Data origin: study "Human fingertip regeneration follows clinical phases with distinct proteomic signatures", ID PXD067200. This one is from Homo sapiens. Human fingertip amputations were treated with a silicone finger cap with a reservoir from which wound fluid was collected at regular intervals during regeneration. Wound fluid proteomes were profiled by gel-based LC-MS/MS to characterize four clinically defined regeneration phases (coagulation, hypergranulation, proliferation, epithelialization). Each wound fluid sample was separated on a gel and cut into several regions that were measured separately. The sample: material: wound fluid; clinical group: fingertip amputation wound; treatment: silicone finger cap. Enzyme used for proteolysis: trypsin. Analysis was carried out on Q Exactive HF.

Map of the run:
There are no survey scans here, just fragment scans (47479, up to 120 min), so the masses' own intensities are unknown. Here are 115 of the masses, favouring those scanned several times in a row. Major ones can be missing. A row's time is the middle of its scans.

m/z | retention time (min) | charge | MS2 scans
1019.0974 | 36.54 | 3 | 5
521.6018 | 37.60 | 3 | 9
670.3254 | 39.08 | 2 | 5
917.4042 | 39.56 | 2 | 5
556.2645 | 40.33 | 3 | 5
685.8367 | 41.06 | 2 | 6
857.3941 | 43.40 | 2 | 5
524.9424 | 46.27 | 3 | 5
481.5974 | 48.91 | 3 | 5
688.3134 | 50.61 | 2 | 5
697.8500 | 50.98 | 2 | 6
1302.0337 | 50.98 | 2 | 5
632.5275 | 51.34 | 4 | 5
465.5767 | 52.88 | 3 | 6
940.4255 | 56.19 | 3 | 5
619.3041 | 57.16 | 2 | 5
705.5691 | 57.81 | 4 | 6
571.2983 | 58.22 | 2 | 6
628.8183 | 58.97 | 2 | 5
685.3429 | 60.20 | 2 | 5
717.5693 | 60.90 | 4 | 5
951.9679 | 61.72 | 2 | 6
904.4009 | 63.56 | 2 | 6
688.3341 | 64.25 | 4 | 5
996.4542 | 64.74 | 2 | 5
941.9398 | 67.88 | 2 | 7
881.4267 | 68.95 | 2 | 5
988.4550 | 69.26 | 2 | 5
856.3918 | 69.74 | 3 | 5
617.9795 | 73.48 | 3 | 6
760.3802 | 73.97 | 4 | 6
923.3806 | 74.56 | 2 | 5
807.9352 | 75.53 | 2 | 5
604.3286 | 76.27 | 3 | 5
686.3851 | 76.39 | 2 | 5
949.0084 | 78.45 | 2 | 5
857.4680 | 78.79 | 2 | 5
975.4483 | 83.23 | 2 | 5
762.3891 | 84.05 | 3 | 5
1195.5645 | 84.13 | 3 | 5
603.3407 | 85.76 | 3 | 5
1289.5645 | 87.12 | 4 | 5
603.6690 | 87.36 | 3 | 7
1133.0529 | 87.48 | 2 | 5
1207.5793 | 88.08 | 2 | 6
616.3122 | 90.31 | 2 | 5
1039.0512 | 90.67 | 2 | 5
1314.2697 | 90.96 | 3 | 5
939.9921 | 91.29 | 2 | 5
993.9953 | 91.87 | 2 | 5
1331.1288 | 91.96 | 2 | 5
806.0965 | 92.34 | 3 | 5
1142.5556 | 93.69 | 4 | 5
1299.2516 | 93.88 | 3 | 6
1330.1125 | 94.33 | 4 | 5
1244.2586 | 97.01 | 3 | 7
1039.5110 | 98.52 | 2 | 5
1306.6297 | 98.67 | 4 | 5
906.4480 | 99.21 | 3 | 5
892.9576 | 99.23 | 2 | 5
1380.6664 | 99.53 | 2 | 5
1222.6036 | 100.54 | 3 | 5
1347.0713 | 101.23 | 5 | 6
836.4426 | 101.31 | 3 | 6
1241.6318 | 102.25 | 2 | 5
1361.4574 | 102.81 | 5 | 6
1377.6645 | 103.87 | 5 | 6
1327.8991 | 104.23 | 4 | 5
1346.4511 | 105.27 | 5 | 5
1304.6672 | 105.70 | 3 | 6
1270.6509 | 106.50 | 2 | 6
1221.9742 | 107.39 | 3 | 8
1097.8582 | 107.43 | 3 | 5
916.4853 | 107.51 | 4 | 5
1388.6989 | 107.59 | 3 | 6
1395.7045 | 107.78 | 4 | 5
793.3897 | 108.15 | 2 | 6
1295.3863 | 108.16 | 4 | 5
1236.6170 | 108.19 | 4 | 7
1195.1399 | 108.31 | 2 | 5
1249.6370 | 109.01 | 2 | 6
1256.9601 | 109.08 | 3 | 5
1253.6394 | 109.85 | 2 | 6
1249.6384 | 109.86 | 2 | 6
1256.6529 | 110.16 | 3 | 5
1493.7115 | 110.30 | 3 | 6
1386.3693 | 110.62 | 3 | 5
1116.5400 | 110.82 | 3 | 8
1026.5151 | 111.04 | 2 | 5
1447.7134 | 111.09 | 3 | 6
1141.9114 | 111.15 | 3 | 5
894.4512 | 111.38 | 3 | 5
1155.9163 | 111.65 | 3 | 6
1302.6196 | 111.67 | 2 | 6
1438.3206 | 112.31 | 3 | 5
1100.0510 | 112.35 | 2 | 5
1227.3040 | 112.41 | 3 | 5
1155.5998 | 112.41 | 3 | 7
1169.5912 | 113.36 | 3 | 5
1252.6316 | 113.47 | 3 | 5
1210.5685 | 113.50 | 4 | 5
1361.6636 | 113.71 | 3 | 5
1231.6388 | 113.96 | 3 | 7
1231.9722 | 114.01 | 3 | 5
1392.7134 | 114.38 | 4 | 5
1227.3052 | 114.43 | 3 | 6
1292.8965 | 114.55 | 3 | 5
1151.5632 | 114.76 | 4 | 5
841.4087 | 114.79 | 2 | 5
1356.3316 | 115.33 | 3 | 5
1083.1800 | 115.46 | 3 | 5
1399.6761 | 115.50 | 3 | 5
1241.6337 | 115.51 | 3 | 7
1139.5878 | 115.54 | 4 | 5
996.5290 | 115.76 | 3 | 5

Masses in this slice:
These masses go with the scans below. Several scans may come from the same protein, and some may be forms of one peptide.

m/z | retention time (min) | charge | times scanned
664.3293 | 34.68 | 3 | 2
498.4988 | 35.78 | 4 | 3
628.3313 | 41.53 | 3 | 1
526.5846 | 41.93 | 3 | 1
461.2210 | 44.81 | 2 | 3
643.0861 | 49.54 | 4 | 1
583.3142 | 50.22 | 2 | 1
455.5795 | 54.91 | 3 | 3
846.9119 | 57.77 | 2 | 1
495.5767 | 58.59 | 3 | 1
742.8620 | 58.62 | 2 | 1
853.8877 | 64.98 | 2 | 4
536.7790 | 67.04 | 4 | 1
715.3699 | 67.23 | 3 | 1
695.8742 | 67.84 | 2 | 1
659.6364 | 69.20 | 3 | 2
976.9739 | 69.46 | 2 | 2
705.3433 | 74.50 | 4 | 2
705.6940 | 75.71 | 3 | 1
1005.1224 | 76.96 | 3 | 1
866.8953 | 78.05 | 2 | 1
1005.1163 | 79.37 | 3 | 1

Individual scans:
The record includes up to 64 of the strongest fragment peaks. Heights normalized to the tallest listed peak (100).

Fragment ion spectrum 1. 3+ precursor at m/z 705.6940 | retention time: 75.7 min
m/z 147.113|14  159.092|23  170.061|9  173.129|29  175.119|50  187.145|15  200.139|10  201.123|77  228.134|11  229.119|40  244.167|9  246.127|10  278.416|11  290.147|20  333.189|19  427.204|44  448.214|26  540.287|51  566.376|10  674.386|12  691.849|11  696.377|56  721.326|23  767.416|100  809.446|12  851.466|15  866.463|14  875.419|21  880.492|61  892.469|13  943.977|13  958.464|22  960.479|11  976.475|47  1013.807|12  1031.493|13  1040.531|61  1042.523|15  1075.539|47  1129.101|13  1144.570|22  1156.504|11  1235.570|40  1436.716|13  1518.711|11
Top hit: DLLFRDDTVC[Carbamidomethyl]LAK[Formyl]LHDR (0.90)
Matched peaks: 175.119 (y1), 200.139 (int(AK[Formyl]-CO)), 201.123 (a2), 228.134 (int(AK[Formyl])), 229.119 (b2), 290.147 (y2), 427.204 (y3), 540.287 (y4), 696.377 (y5), 767.416 (y6), 875.419 (b7), 880.492 (y7), 943.977 (y15 2+), 958.464 (b8-H2O), 976.475 (b8), 1040.531 (y8), 1075.539 (b9), 1235.570 (b10)

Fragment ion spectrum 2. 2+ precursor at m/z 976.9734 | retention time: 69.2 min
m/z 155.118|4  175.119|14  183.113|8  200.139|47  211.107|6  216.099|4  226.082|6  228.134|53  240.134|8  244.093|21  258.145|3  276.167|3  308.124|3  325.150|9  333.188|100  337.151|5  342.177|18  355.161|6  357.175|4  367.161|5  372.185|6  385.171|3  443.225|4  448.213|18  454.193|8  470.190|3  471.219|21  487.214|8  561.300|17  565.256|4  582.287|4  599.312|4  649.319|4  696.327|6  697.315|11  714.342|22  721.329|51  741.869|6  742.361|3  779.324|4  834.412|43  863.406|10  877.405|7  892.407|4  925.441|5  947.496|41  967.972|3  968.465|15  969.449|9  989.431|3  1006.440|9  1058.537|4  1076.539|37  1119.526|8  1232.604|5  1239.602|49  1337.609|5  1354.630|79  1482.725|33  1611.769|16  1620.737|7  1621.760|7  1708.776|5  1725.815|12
Top hit: NLNEKDYELLC[Carbamidomethyl]LDGTR (0.99)
Matched peaks: 175.119 (y1), 200.139 (a2), 211.107 (b2-NH3), 216.099 (int(NE-CO)), 226.082 (int(NE-H2O)), 228.134 (b2), 240.134 (int(EK-H2O)), 244.093 (int(NE)), 258.145 (int(EK)), 276.167 (y2), 325.150 (b3-NH3), 333.188 (y3), 342.177 (b3), 357.175 (int(LNE)), 372.185 (int(NEK)), 443.225 (a4), 448.213 (y4), 454.193 (b4-NH3), 471.219 (b4), 487.214 (int(NEKD)), 561.300 (y5), 582.287 (b5-NH3), 599.312 (b5), 696.327 (b6-H2O), 697.315 (b6-NH3), 714.342 (b6), 721.329 (y6), 741.869 (y12 2+), 834.412 (y7), 863.406 (y14 2+), 877.405 (b7), 947.496 (y8), 967.972 (p-H2O 2+), 968.465 (p-NH3 2+), 1006.440 (b8), 1058.537 (y9-H2O), 1076.539 (y9), 1119.526 (b9), 1232.604 (b10), 1239.602 (y10), 1337.609 (y11-NH3), 1354.630 (y11), 1482.725 (y12), 1611.769 (y13), 1708.776 (y14-NH3), 1725.815 (y14)

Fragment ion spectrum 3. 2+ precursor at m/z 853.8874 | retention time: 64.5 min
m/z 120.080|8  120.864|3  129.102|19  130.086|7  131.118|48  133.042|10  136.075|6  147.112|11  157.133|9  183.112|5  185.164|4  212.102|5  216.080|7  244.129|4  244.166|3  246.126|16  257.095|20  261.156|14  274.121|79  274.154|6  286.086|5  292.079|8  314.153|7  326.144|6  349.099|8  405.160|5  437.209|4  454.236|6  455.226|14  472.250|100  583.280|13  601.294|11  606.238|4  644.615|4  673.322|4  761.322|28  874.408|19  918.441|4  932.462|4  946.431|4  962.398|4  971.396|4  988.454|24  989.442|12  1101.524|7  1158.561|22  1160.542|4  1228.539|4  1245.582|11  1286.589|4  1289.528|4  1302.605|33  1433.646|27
Top hit: LC[Carbamidomethyl]MGSGLNLC[Carbamidomethyl]EPNNK (0.99)
Matched peaks: 129.102 (y1-H2O), 130.086 (y1-NH3), 133.042 (C(cam) immonium), 147.112 (y1), 212.102 (int(PN)), 244.129 (y2-NH3), 246.126 (a2), 261.156 (y2), 274.121 (b2), 292.079 (int(C[Carbamidomethyl]M)), 326.144 (int(PNN)), 349.099 (int(C[Carbamidomethyl]MG)), 405.160 (b3), 454.236 (y4-H2O), 455.226 (y4-NH3), 472.250 (y4), 583.280 (y5-H2O), 601.294 (y5), 606.238 (b6), 761.322 (y6), 874.408 (y7), 946.431 (b9), 988.454 (y8), 1101.524 (y9), 1158.561 (y10), 1228.539 (y11-NH3), 1245.582 (y11), 1302.605 (y12), 1433.646 (y13)

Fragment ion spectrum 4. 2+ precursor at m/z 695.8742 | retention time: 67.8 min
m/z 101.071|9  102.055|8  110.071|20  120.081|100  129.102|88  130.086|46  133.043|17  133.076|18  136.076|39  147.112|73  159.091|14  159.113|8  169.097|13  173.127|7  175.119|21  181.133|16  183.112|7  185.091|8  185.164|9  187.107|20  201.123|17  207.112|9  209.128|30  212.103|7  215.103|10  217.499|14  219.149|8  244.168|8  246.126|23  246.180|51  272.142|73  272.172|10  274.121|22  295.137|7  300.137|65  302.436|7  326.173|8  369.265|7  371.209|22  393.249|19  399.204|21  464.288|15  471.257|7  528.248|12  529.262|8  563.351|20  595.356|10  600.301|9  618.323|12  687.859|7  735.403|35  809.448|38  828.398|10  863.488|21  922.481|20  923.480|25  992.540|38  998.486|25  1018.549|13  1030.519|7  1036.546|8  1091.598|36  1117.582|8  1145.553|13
Top hit: [Delta:H(2)C(2)]-C[Carbamidomethyl]LVEKGDVAFVK (0.85)
Matched peaks: 102.055 (E immonium), 120.081 (F immonium), 129.102 (y1-H2O), 130.086 (y1-NH3), 133.043 (C(cam) immonium), 147.112 (y1), 187.107 (int(DV-CO)), 215.103 (int(DV)), 246.180 (y2), 272.142 (a2), 300.137 (b2), 371.209 (a3), 393.249 (y3), 399.204 (b3), 464.288 (y4), 528.248 (b4), 563.351 (y5), 735.403 (y7), 828.398 (b7), 863.488 (y8), 992.540 (y9), 998.486 (b9), 1091.598 (y10), 1145.553 (b10)

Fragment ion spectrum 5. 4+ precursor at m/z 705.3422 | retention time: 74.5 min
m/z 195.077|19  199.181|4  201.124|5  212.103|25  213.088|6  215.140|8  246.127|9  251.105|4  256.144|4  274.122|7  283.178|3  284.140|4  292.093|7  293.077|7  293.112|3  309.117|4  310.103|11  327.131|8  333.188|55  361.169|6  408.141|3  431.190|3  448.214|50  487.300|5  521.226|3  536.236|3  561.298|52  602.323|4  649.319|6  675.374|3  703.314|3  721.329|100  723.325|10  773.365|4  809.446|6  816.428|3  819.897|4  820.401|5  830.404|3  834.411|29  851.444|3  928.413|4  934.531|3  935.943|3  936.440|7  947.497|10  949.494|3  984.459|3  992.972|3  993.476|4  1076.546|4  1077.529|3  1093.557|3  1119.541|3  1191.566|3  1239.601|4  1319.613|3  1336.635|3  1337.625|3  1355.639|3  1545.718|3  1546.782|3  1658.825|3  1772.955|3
Relative to scan 2, this peptide measures about 865.41 Da heavier. The peaks in common include that scan's y3, y4, y5, y6, y7, y8, y9 and y10. Shifted by that mass: that scan's b4 to 1336.635 (b11 here).
Top hit: NPDPWAK[Carbamidomethyl]NLNEKDYELLC[Carbamidomethyl]LDGTR (0.60) or NPDPWAKNLNE[Carbamidomethyl]KDYELLC[Carbamidomethyl]LDGTR (0.05)
Positional isomers that this scan does not fully resolve.
Matched peaks (best match): 195.077 (b2-NH3), 212.103 (b2), 213.088 (int(PD)), 246.127 (int(LC[Carbamidomethyl]-CO)), 256.144 (int(PW-CO)), 274.122 (int(LC[Carbamidomethyl])), 284.140 (int(PW)), 293.112 (int(YE)), 309.117 (b3-H2O), 310.103 (b3-NH3), 327.131 (b3), 333.188 (y3), 361.169 (y6 2+), 408.141 (int(DYE)), 431.190 (y4-NH3), 448.214 (y4), 521.226 (int(DYEL)), 536.236 (int(EKDY)), 561.298 (y5), 703.314 (y6-H2O), 721.329 (y6), 834.411 (y7), 936.440 (b15 2+), 947.497 (y8), 984.459 (b16-NH3 2+), 992.972 (b16 2+), 993.476 (b16 2+ isotope), 1076.546 (y9), 1239.601 (y10), 1319.613 (b11-NH3), 1336.635 (b11)

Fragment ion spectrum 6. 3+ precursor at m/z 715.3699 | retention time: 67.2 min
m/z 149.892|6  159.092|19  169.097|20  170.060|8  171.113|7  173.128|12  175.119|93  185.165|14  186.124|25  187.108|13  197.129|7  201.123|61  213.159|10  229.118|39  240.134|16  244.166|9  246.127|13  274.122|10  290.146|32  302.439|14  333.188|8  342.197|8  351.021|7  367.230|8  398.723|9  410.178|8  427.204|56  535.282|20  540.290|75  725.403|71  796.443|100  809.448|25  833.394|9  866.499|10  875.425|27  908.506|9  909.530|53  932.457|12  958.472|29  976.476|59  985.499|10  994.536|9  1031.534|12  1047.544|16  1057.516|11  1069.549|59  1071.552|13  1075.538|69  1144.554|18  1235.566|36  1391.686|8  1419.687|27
Compared with scan 1, this peptide measures about 29.03 Da heavier. Shared peaks include scan 1's b7, b8, b9, b10, y1, y2, y3 and y4. Moved by the same mass: that scan's y5 to 725.403, y6 to 796.443, y7 to 909.530, y8 to 1069.549.
Top hit: DLLFRDDTVC[Carbamidomethyl]LAK[Carbamidomethyl]LHDR (0.90)
Matched peaks: 175.119 (y1), 201.123 (a2), 229.118 (b2), 246.127 (int(C[Carbamidomethyl]L-CO)), 274.122 (int(C[Carbamidomethyl]L)), 290.146 (y2), 342.197 (b3), 398.723 (y6 2+), 410.178 (y3-NH3), 427.204 (y3), 535.282 (y8 2+), 540.290 (y4), 725.403 (y5), 796.443 (y6), 875.425 (b7), 909.530 (y7), 958.472 (b8-H2O), 976.476 (b8), 985.499 (b16 2+), 1047.544 (a9), 1057.516 (b9-H2O), 1069.549 (y8), 1075.538 (b9), 1235.566 (b10), 1419.687 (b12)

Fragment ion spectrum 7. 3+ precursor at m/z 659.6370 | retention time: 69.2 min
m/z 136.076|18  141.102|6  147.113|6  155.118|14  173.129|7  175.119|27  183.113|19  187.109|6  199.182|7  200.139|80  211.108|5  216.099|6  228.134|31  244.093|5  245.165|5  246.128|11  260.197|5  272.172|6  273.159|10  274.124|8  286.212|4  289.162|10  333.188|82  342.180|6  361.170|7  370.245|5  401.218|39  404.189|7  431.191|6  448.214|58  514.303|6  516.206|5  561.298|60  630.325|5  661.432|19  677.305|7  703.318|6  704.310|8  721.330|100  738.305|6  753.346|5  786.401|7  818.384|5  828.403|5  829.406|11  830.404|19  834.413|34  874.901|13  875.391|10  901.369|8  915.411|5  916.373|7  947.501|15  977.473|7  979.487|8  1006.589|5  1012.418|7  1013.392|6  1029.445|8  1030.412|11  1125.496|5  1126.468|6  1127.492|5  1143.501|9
Relative to scan 2, the neutral mass is about 23.96 Da heavier. Recurring here: scan 2's b3, y1, y3, y4, y5, y6, y7 and y8. Shifted by that mass, divided by the ion's charge: scan 2's b6 to 738.305, b7 to 901.369, b8 to 1030.412, b9 to 1143.501, y14 2+ to 875.391.
Top hit: NLNEKDYELLC[Carbamidomethyl]LDGTR with an aluminium ion in place of three protons (+23.958 Da) (unlocalised) (0.90)
Matched peaks: 136.076 (Y immonium), 175.119 (y1), 200.139 (a2), 211.108 (b2-NH3), 216.099 (y4-NH3 2+), 228.134 (b2), 244.093 (int(NE)), 246.128 (int(LC[Carbamidomethyl]-CO)), 274.124 (int(LC[Carbamidomethyl])), 333.188 (y3), 342.180 (b3), 361.170 (y6 2+), 431.191 (y4-NH3), 448.214 (y4), 561.298 (y5), 703.318 (y6-H2O), 704.310 (y6-NH3), 721.330 (y6), 738.305 (b6), 834.413 (y7), 875.391 (y14 2+), 901.369 (b7), 947.501 (y8), 1013.392 (b8-NH3), 1030.412 (b8), 1125.496 (b9-H2O), 1126.468 (b9-NH3), 1143.501 (b9)

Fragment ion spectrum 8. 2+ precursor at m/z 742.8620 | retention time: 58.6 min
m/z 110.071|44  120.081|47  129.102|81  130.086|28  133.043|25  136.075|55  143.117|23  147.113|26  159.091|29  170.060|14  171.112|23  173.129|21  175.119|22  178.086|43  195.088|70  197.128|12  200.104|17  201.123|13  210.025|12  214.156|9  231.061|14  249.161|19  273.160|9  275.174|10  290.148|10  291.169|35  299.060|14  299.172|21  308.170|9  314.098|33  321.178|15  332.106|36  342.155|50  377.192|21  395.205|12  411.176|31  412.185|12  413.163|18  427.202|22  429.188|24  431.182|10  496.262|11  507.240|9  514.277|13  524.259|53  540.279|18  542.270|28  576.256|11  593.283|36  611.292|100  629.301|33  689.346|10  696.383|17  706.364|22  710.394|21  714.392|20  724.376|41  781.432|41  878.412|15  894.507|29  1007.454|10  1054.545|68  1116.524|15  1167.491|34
Compared with scan 6, this peptide measures about 659.38 Da lighter. Recurring here: scan 6's y1, y2, y3 and y4.
Top hit: DDTVC[Carbamidomethyl]LAK[Acetyl]LHDR (0.90)
Matched peaks: 110.071 (H immonium), 133.043 (C(cam) immonium), 143.117 (K(ac) immonium), 175.119 (y1), 231.061 (b2), 290.148 (y2), 314.098 (b3-H2O), 332.106 (b3), 413.163 (b4-H2O), 427.202 (y3), 431.182 (b4), 540.279 (y4), 710.394 (y5), 781.432 (y6), 894.507 (y7), 1054.545 (y8)

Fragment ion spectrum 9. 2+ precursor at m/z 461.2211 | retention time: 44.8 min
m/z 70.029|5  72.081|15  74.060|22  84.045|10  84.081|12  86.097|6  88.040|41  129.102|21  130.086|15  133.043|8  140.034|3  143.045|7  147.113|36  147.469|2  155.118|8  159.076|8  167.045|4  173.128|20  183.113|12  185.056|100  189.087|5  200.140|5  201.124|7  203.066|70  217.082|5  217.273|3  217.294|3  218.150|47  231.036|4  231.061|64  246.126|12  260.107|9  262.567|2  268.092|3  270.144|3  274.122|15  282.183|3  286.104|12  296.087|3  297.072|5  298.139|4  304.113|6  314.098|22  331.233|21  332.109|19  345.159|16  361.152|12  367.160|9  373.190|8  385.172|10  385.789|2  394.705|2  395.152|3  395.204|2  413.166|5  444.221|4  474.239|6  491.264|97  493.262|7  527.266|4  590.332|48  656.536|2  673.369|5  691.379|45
Compared with scan 8, this peptide measures about 563.28 Da lighter. Shared peaks include scan 8's b2 and b3. Shifted by that mass: that scan's y5 to 147.113 (y1 here), y6 to 218.150 (y2 here), y7 to 331.233 (y3 here), y8 to 491.264 (y4 here).
Top hit: DDTVC[Carbamidomethyl]LAK (0.99)
Matched peaks: 72.081 (V immonium), 74.060 (T immonium), 84.081 (K-NH3 immonium), 86.097 (L/I immonium), 88.040 (a1), 129.102 (y1-H2O), 130.086 (y1-NH3), 133.043 (C(cam) immonium), 147.113 (y1), 189.087 (int(DT-CO)), 200.140 (y2-H2O), 201.124 (y2-NH3), 203.066 (a2), 217.082 (int(DT)), 218.150 (y2), 231.061 (b2), 246.126 (int(C[Carbamidomethyl]L-CO)), 260.107 (int(VC[Carbamidomethyl])), 274.122 (int(C[Carbamidomethyl]L)), 304.113 (a3), 314.098 (b3-H2O), 331.233 (y3), 332.109 (b3), 345.159 (int(C[Carbamidomethyl]LA)), 361.152 (int(TVC[Carbamidomethyl])), 373.190 (int(VC[Carbamidomethyl]L)), 394.705 (y7-H2O 2+), 413.166 (b4-H2O), 474.239 (y4-NH3), 491.264 (y4), 590.332 (y5), 673.369 (y6-H2O), 691.379 (y6)

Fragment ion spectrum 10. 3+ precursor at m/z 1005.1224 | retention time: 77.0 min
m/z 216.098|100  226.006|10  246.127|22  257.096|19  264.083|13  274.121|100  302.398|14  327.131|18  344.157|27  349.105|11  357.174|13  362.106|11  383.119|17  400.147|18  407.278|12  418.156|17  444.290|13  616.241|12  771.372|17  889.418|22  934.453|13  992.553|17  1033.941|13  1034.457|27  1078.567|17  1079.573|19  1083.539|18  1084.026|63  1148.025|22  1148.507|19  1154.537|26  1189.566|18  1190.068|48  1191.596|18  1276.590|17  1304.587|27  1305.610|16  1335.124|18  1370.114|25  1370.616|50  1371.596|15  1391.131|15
Top hit: LC[Carbamidomethyl]MGSGLNLC[Carbamidomethyl]EPNNK[Trimethyl]EGYYGYTGAFR (0.35)
Matched peaks: 246.127 (a2), 274.121 (b2), 771.372 (y7), 934.453 (y8), 1034.457 (y17 2+), 1148.025 (y19 2+), 1154.537 (y10), 1276.590 (y22 2+), 1370.616 (y24 2+)

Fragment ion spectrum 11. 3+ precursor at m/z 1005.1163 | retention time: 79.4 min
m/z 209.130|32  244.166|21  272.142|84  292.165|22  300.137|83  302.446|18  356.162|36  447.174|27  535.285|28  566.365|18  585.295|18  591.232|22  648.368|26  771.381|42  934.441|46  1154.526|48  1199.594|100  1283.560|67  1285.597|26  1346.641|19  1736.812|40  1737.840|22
Top hit: [Delta:H(2)C(2)]-LC[Carbamidomethyl]M[Oxidation]GSGLNLC[Carbamidomethyl]EPNNKEGYYGYTGAFR (0.40)
Matched peaks: 272.142 (a2), 300.137 (b2), 447.174 (b3), 591.232 (b5), 771.381 (y7), 934.441 (y8), 1154.526 (y10), 1283.560 (y11), 1736.812 (y15)

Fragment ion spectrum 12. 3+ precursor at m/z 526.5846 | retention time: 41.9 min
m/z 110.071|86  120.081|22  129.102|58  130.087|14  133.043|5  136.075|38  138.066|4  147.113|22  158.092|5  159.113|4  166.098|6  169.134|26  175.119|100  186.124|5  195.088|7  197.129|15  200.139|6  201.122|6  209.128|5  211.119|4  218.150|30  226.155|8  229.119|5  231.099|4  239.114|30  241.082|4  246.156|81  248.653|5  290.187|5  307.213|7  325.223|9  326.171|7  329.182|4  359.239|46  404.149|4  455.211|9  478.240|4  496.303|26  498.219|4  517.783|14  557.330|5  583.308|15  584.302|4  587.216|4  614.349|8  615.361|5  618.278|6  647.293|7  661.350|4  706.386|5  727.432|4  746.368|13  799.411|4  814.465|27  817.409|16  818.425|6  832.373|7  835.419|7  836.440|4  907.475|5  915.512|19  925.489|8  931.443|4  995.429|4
Top hit: KPVEEYANC[Trioxidation]HLAR (0.90)
Matched peaks: 110.071 (H immonium), 136.075 (Y immonium), 158.092 (y1-NH3), 169.134 (int(PV-CO)), 175.119 (y1), 197.129 (int(PV)), 201.122 (int(VE-CO)), 209.128 (b2-NH3), 226.155 (b2), 229.119 (int(VE)), 246.156 (y2), 248.653 (y4 2+), 307.213 (b3-H2O), 325.223 (b3), 326.171 (int(PVE)), 359.239 (y3), 455.211 (int(PVEE)), 496.303 (y4), 498.219 (y8 2+), 583.308 (b5), 618.278 (int(PVEEY)), 647.293 (y5), 746.368 (b6), 817.409 (b7), 832.373 (y7), 931.443 (b8), 995.429 (y8)

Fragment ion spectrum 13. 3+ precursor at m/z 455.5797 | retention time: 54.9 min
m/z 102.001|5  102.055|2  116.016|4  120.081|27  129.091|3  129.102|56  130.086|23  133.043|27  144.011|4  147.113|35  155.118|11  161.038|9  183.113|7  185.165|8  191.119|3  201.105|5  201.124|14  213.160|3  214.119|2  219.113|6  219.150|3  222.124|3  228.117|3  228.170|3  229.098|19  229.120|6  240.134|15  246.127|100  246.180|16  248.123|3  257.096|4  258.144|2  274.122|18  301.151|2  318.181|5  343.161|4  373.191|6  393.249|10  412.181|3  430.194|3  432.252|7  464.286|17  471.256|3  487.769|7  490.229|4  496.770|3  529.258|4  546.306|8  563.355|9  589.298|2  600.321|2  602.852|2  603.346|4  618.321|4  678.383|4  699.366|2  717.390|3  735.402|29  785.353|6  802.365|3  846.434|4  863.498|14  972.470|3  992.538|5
Compared with scan 4, this peptide measures about 26.02 Da lighter. Shared peaks include scan 4's y1, y2, y3, y4, y5, y7, y8 and y9. Moved by the same mass: that scan's b2 to 274.122, b3 to 373.191, b9 to 972.470.
Top hit: C[Carbamidomethyl]LVEKGDVAFVK (0.99)
Matched peaks: 102.055 (E immonium), 120.081 (F immonium), 129.102 (y1-H2O), 130.086 (y1-NH3), 133.043 (a1), 147.113 (y1), 185.165 (int(LV-CO)), 191.119 (int(AF-CO)), 201.124 (int(VE-CO)), 213.160 (int(LV)), 219.113 (int(AF)), 228.170 (y2-H2O), 229.120 (int(VE)), 240.134 (int(EK-H2O)), 246.127 (a2), 246.180 (y2), 258.144 (int(EK)), 274.122 (b2), 301.151 (int(KGD)), 318.181 (int(VAF)), 343.161 (int(GDVA)), 373.191 (b3), 393.249 (y3), 430.194 (int(EKGD)), 432.252 (y8 2+), 464.286 (y4), 487.769 (y9-H2O 2+), 496.770 (y9 2+), 546.306 (y10 2+), 563.355 (y5), 602.852 (y11 2+), 678.383 (y6), 717.390 (y7-H2O), 735.402 (y7), 785.353 (b7-NH3), 863.498 (y8), 972.470 (b9), 992.538 (y9)

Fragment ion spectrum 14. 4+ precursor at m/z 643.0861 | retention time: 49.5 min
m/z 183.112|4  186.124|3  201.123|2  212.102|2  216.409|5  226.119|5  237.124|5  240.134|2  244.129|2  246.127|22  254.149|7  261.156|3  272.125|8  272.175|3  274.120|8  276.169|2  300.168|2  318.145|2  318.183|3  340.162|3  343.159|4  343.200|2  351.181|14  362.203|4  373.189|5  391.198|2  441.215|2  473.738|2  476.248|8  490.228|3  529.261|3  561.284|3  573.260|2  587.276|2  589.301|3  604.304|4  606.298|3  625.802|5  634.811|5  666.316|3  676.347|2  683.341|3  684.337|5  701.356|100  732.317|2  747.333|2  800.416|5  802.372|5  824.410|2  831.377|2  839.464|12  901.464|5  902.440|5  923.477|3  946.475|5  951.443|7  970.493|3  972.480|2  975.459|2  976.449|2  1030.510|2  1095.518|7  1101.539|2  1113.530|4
Top hit: C[Carbamidomethyl]LVEKGDVAFVKH[Carbamidomethyl]QTVPQNTGGK (0.35) or C[Carbamidomethyl]LVEKGDVAFVK[Carbamidomethyl]HQTVPQNTGGK (0.35)
Positional isomers that this scan does not fully resolve.
Matched peaks (best match): 183.112 (int(TV-H2O)), 186.124 (y2-H2O), 201.123 (int(TV)), 226.119 (int(PQ)), 244.129 (y3-NH3), 246.127 (a2), 261.156 (y3), 272.125 (int(GDV)), 274.120 (b2), 340.162 (int(PQN)), 343.159 (int(GDVA)), 351.181 (y7 2+), 362.203 (y4), 373.189 (b3), 476.248 (y5), 587.276 (y6-NH3), 604.304 (y6), 676.347 (y12 2+), 683.341 (y7-H2O), 684.337 (y7-NH3), 701.356 (y7), 800.416 (y8), 802.372 (b7), 901.464 (y9), 970.493 (y18 2+), 972.480 (b9), 1101.539 (b10-H2O)

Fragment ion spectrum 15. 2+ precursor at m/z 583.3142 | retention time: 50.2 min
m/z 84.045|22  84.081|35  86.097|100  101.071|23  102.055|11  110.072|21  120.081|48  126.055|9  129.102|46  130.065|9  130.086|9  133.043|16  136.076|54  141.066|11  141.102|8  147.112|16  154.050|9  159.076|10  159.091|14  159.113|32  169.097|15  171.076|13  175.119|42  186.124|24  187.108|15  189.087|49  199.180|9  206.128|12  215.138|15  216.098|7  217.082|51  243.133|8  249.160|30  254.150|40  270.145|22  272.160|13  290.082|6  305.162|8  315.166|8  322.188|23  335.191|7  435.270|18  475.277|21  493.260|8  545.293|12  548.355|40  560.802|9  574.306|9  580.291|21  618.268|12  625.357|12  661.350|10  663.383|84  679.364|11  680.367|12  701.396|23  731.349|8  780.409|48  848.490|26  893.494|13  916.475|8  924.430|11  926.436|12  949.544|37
Top hit: SETK[Carbamidomethyl]DLLFR (0.75)
Matched peaks: 84.045 (E-H2O immonium), 86.097 (L/I immonium), 102.055 (E immonium), 120.081 (F immonium), 175.119 (y1), 189.087 (a2), 217.082 (b2), 305.162 (y2-NH3), 322.188 (y2), 435.270 (y3), 475.277 (y7 2+), 548.355 (y4), 574.306 (p-H2O 2+), 618.268 (b5), 663.383 (y5), 731.349 (b6), 848.490 (y6), 949.544 (y7)

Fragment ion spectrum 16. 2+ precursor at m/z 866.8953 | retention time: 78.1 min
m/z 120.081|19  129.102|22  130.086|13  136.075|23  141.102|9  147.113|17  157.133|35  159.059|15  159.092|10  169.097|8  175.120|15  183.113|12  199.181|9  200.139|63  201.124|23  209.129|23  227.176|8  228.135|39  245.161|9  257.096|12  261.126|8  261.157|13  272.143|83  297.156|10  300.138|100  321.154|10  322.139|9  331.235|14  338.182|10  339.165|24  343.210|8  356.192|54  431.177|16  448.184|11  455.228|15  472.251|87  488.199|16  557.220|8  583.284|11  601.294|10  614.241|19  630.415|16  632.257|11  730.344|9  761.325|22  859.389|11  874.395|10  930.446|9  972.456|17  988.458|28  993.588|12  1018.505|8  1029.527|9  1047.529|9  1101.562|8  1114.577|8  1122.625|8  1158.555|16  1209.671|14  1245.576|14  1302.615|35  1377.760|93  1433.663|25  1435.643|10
Compared with scan 3, the neutral mass is about 26.02 Da heavier. The peaks in common include that scan's y5, y6, y7, y8, y10, y11, y12 and y13. Shifted by that mass: that scan's b2 to 300.138, b3 to 431.177, b6 to 632.257, b9 to 972.456.
Top hit: [Delta:H(2)C(2)]-LC[Carbamidomethyl]MGSGLNLC[Carbamidomethyl]EPNNK (0.90)
Matched peaks: 129.102 (y1-H2O), 130.086 (y1-NH3), 147.113 (y1), 200.139 (int(LN-CO)), 228.135 (int(LN)), 261.157 (y2), 272.143 (a2), 300.138 (b2), 431.177 (b3), 455.228 (y4-NH3), 472.251 (y4), 488.199 (b4), 557.220 (b5-H2O), 583.284 (y5-H2O), 601.294 (y5), 614.241 (b6-H2O), 632.257 (b6), 761.325 (y6), 859.389 (b8), 874.395 (y7), 972.456 (b9), 988.458 (y8), 1158.555 (y10), 1245.576 (y11), 1302.615 (y12), 1433.663 (y13)

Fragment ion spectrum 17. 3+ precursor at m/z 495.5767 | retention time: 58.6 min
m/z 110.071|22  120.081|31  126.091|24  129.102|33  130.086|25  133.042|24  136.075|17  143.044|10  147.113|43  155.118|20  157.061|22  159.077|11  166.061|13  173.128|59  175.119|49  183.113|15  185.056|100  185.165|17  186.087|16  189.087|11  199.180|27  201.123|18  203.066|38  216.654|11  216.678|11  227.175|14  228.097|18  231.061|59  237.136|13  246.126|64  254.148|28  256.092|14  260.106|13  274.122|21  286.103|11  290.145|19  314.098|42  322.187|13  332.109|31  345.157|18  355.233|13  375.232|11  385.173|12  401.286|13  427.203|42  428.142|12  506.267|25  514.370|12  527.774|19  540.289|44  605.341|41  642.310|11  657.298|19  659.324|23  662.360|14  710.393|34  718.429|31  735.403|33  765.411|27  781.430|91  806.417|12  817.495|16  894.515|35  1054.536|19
Same neutral mass as scan 8, at another charge and at about the same time. Shared peaks include that scan's y1, y2, y3, y4, y5, y6, y7 and y8.
Top hit: DDTVC[Carbamidomethyl]LAK[Acetyl]LHDR (0.90)
Matched peaks: 110.071 (H immonium), 126.091 (K(ac)-NH3 immonium), 133.042 (C(cam) immonium), 175.119 (y1), 203.066 (a2), 231.061 (b2), 290.145 (y2), 314.098 (b3-H2O), 332.109 (b3), 345.157 (int(C[Carbamidomethyl]LA)), 355.233 (int(LAK[Acetyl])), 427.203 (y3), 527.774 (y8 2+), 540.289 (y4), 710.393 (y5), 781.430 (y6), 894.515 (y7), 1054.536 (y8)

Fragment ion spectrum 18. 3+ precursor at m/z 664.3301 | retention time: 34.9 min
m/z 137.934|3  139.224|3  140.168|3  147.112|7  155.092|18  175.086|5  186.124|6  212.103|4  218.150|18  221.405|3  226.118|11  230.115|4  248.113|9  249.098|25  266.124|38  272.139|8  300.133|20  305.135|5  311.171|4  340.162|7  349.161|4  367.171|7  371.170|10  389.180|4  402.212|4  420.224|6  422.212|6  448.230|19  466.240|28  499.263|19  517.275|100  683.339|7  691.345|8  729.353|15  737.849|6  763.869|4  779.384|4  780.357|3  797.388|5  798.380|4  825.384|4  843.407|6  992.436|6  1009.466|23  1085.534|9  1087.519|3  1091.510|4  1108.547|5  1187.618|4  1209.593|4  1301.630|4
Top hit: HQTVPQNTGGKNPDPW[Oxidation]AK (0.75)
Matched peaks: 147.112 (y1), 175.086 (b3-H2O 2+), 186.124 (int(GK)), 212.103 (int(NP)), 218.150 (y2), 226.118 (int(PQ)), 230.115 (int(QT)), 248.113 (b2-H2O), 249.098 (b2-NH3), 266.124 (b2), 272.139 (int(PW[Oxidation]-CO)), 300.133 (int(PW[Oxidation])), 340.162 (int(PQN)), 349.161 (b3-H2O), 367.171 (b3), 371.170 (int(PW[Oxidation]A)), 402.212 (y3-H2O), 420.224 (y3), 448.230 (b4-H2O), 466.240 (b4), 499.263 (y4-H2O), 517.275 (y4), 691.345 (b6), 729.353 (y6), 737.849 (b14 2+), 825.384 (y7-H2O), 843.407 (y7), 1085.534 (y10)

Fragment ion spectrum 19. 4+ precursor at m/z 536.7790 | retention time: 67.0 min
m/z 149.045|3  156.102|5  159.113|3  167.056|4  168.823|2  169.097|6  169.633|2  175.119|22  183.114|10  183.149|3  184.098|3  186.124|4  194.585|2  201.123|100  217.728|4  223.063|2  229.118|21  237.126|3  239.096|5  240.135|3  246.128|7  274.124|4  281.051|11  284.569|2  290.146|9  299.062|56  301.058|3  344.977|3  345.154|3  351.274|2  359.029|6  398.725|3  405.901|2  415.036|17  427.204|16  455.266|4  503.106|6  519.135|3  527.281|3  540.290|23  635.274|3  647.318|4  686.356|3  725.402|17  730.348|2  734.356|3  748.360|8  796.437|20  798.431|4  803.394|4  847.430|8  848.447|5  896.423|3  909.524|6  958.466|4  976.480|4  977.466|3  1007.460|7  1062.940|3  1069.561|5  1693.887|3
Same neutral mass as scan 6, at another charge and at about the same time. The peaks in common include scan 6's y2, y3, y4, y5, y6, y6 2+, y7 and y8.
Top hit: DLLFRDDTVC[Carbamidomethyl]LAK[Carbamidomethyl]LHDR (0.90)
Matched peaks: 175.119 (y1), 201.123 (a2), 229.118 (b2), 246.128 (int(C[Carbamidomethyl]L-CO)), 274.124 (int(C[Carbamidomethyl]L)), 290.146 (y2), 398.725 (y6 2+), 427.204 (y3), 455.266 (y7 2+), 540.290 (y4), 725.402 (y5), 796.437 (y6), 909.524 (y7), 958.466 (b8-H2O), 976.480 (b8), 1069.561 (y8)

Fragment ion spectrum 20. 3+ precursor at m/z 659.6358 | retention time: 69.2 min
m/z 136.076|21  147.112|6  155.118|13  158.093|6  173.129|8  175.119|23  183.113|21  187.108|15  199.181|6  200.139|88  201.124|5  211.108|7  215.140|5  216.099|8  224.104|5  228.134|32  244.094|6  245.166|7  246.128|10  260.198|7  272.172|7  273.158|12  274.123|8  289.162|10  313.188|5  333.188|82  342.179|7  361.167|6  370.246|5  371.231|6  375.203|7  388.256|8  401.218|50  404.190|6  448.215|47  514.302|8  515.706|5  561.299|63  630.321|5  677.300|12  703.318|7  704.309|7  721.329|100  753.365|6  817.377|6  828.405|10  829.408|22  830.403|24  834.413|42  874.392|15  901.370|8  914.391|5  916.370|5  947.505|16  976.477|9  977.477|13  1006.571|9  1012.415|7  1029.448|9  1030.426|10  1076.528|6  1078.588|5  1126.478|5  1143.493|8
Same precursor as scan 7 and at about the same time. The peaks in common include scan 7's y1, y3, y4, y5, y6, y6 2+, y7 and y8.
Top hit: NLNEKDYELLC[Carbamidomethyl]LDGTR with an aluminium ion in place of three protons (+23.958 Da) (unlocalised) (0.90)
Matched peaks: 136.076 (Y immonium), 158.093 (y1-NH3), 175.119 (y1), 200.139 (a2), 211.108 (b2-NH3), 216.099 (y4-NH3 2+), 228.134 (b2), 244.094 (int(NE)), 246.128 (int(LC[Carbamidomethyl]-CO)), 274.123 (int(LC[Carbamidomethyl])), 333.188 (y3), 342.179 (b3), 361.167 (y6 2+), 448.215 (y4), 515.706 (b8 2+), 561.299 (y5), 703.318 (y6-H2O), 704.309 (y6-NH3), 721.329 (y6), 834.413 (y7), 901.370 (b7), 947.505 (y8), 1143.493 (b9)

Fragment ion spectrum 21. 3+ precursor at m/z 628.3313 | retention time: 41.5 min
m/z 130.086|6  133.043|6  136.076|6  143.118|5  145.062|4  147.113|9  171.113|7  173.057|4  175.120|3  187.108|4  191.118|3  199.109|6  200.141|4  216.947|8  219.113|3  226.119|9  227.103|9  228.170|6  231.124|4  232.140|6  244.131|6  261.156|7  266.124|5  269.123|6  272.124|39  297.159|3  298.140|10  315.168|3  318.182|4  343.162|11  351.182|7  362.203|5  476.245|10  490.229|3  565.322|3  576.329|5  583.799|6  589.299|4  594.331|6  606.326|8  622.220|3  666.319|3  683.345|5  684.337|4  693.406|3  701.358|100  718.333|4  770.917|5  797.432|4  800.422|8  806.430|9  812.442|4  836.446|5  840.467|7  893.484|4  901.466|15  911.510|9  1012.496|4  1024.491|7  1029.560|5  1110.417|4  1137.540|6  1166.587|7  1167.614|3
Top hit: GDVAFVKHQTVPQNTGGK (0.99)
Matched peaks: 130.086 (y1-NH3), 143.118 (int(VA-CO)), 145.062 (a2), 147.113 (y1), 171.113 (int(VA)), 173.057 (b2), 187.108 (y2-NH3), 191.118 (int(AF-CO)), 219.113 (int(AF)), 226.119 (int(PQ)), 228.170 (int(VK)), 244.131 (a3), 261.156 (y3), 266.124 (int(HQ)), 272.124 (b3), 315.168 (a4), 318.182 (int(VAF)), 343.162 (b4), 351.182 (y7 2+), 362.203 (y4), 476.245 (y5), 490.229 (b5), 583.799 (y11 2+), 589.299 (b6), 683.345 (y7-H2O), 684.337 (y7-NH3), 701.358 (y7), 770.917 (y14 2+), 797.432 (y15-H2O 2+), 800.422 (y8), 806.430 (y15 2+), 836.446 (b8-H2O), 901.466 (y9), 1012.496 (y10-NH3), 1166.587 (y11)

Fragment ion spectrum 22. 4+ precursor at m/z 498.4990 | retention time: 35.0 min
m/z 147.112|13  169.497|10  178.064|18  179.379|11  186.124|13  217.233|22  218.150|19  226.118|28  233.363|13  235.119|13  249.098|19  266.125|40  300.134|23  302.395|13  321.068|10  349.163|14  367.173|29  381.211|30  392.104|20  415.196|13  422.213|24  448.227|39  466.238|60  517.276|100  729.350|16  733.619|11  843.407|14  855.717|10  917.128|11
Top hit: HQTVPQNTGGKNPDPW[Oxidation]AK (0.35) or HQTVPQNTGGKNPDP[Oxidation]WAK (0.05)
Positional isomers that this scan does not fully resolve.
Matched peaks (best match): 147.112 (y1), 186.124 (int(GK)), 218.150 (y2), 226.118 (int(PQ)), 249.098 (b2-NH3), 266.125 (b2), 300.134 (int(PW[Oxidation])), 349.163 (b3-H2O), 367.173 (b3), 448.227 (b4-H2O), 466.238 (b4), 517.276 (y4), 729.350 (y6), 843.407 (y7)

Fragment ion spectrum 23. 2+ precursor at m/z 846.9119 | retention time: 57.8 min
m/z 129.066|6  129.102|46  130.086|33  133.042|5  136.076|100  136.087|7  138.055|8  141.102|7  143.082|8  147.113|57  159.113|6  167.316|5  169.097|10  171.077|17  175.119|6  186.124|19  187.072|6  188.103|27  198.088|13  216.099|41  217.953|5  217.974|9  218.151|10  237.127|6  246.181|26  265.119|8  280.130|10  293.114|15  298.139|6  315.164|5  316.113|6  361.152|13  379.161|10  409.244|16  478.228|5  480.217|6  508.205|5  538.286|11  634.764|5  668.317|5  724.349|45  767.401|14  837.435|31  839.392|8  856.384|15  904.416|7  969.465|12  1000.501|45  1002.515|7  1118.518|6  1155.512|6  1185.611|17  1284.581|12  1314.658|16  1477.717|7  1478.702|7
Top hit: NTYEK[Carbamidomethyl]YLGEEYVK (0.90)
Matched peaks: 129.102 (y1-H2O), 130.086 (y1-NH3), 136.076 (Y immonium), 147.113 (y1), 187.072 (int(GE)), 188.103 (a2), 198.088 (b2-H2O), 216.099 (b2), 246.181 (y2), 265.119 (int(TY)), 293.114 (int(YE)), 315.164 (int(EK[Carbamidomethyl])), 316.113 (int(GEE)), 361.152 (b3-H2O), 379.161 (b3), 409.244 (y3), 478.228 (int(YEK[Carbamidomethyl])), 508.205 (b4), 538.286 (y4), 724.349 (y6), 837.435 (y7), 856.384 (b6), 969.465 (b7), 1000.501 (y8), 1185.611 (y9), 1284.581 (b10), 1314.658 (y10), 1477.717 (y11)

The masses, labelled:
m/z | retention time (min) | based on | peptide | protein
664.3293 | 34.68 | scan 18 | HQTVPQNTGGKNPDPW[Oxidation]AK (uncertain) | TF, if the peptide is right
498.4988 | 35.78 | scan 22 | HQTVPQNTGGKNPDPW[Oxidation]AK (only a guess) | TF, if the peptide is right
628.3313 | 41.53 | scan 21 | GDVAFVKHQTVPQNTGGK | TF
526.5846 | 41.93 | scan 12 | KPVEEYANC[Trioxidation]HLAR | TF
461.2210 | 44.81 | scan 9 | DDTVC[Carbamidomethyl]LAK | TF
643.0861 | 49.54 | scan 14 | C[Carbamidomethyl]LVEKGDVAFVKH[Carbamidomethyl]QTVPQNTGGK (only a guess) | TF, if the peptide is right
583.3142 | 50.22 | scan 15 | SETK[Carbamidomethyl]DLLFR (uncertain) | TF, if the peptide is right
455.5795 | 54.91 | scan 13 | C[Carbamidomethyl]LVEKGDVAFVK | TF
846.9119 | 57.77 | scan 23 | NTYEK[Carbamidomethyl]YLGEEYVK | TF
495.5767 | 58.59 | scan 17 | DDTVC[Carbamidomethyl]LAK[Acetyl]LHDR | TF
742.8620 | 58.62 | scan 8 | DDTVC[Carbamidomethyl]LAK[Acetyl]LHDR | TF
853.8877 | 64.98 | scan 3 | LC[Carbamidomethyl]MGSGLNLC[Carbamidomethyl]EPNNK | TF
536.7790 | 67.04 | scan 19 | DLLFRDDTVC[Carbamidomethyl]LAK[Carbamidomethyl]LHDR | TF
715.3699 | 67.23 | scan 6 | DLLFRDDTVC[Carbamidomethyl]LAK[Carbamidomethyl]LHDR | TF
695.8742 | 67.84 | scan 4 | [Delta:H(2)C(2)]-C[Carbamidomethyl]LVEKGDVAFVK | TF
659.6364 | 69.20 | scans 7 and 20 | NLNEKDYELLC[Carbamidomethyl]LDGTR plus an aluminium ion in place of three protons (+23.958 Da), site not determined | TF
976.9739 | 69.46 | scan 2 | NLNEKDYELLC[Carbamidomethyl]LDGTR | TF
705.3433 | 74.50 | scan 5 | NPDPWAK[Carbamidomethyl]NLNEKDYELLC[Carbamidomethyl]LDGTR (uncertain) | TF, if the peptide is right
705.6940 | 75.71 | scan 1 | DLLFRDDTVC[Carbamidomethyl]LAK[Formyl]LHDR | TF
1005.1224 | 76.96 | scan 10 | LC[Carbamidomethyl]MGSGLNLC[Carbamidomethyl]EPNNK[Trimethyl]EGYYGYTGAFR (only a guess) | TF, if the peptide is right
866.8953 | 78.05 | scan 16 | [Delta:H(2)C(2)]-LC[Carbamidomethyl]MGSGLNLC[Carbamidomethyl]EPNNK | TF
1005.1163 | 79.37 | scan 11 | [Delta:H(2)C(2)]-LC[Carbamidomethyl]M[Oxidation]GSGLNLC[Carbamidomethyl]EPNNKEGYYGYTGAFR (only a guess) | TF, if the peptide is right

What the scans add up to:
- Scans 1, 2, 3, 4, 6, 7, 8, 9, 12, 13, 16, 17, 19, 20, 21 and 23: 9 peptides of Serotransferrin (TF, P02787). These scans cover residues 516-530, 542-564, 572-600 and 647-676 of its 698 residues. Scans 5, 10, 11, 14, 15, 18 and 22 may belong here too.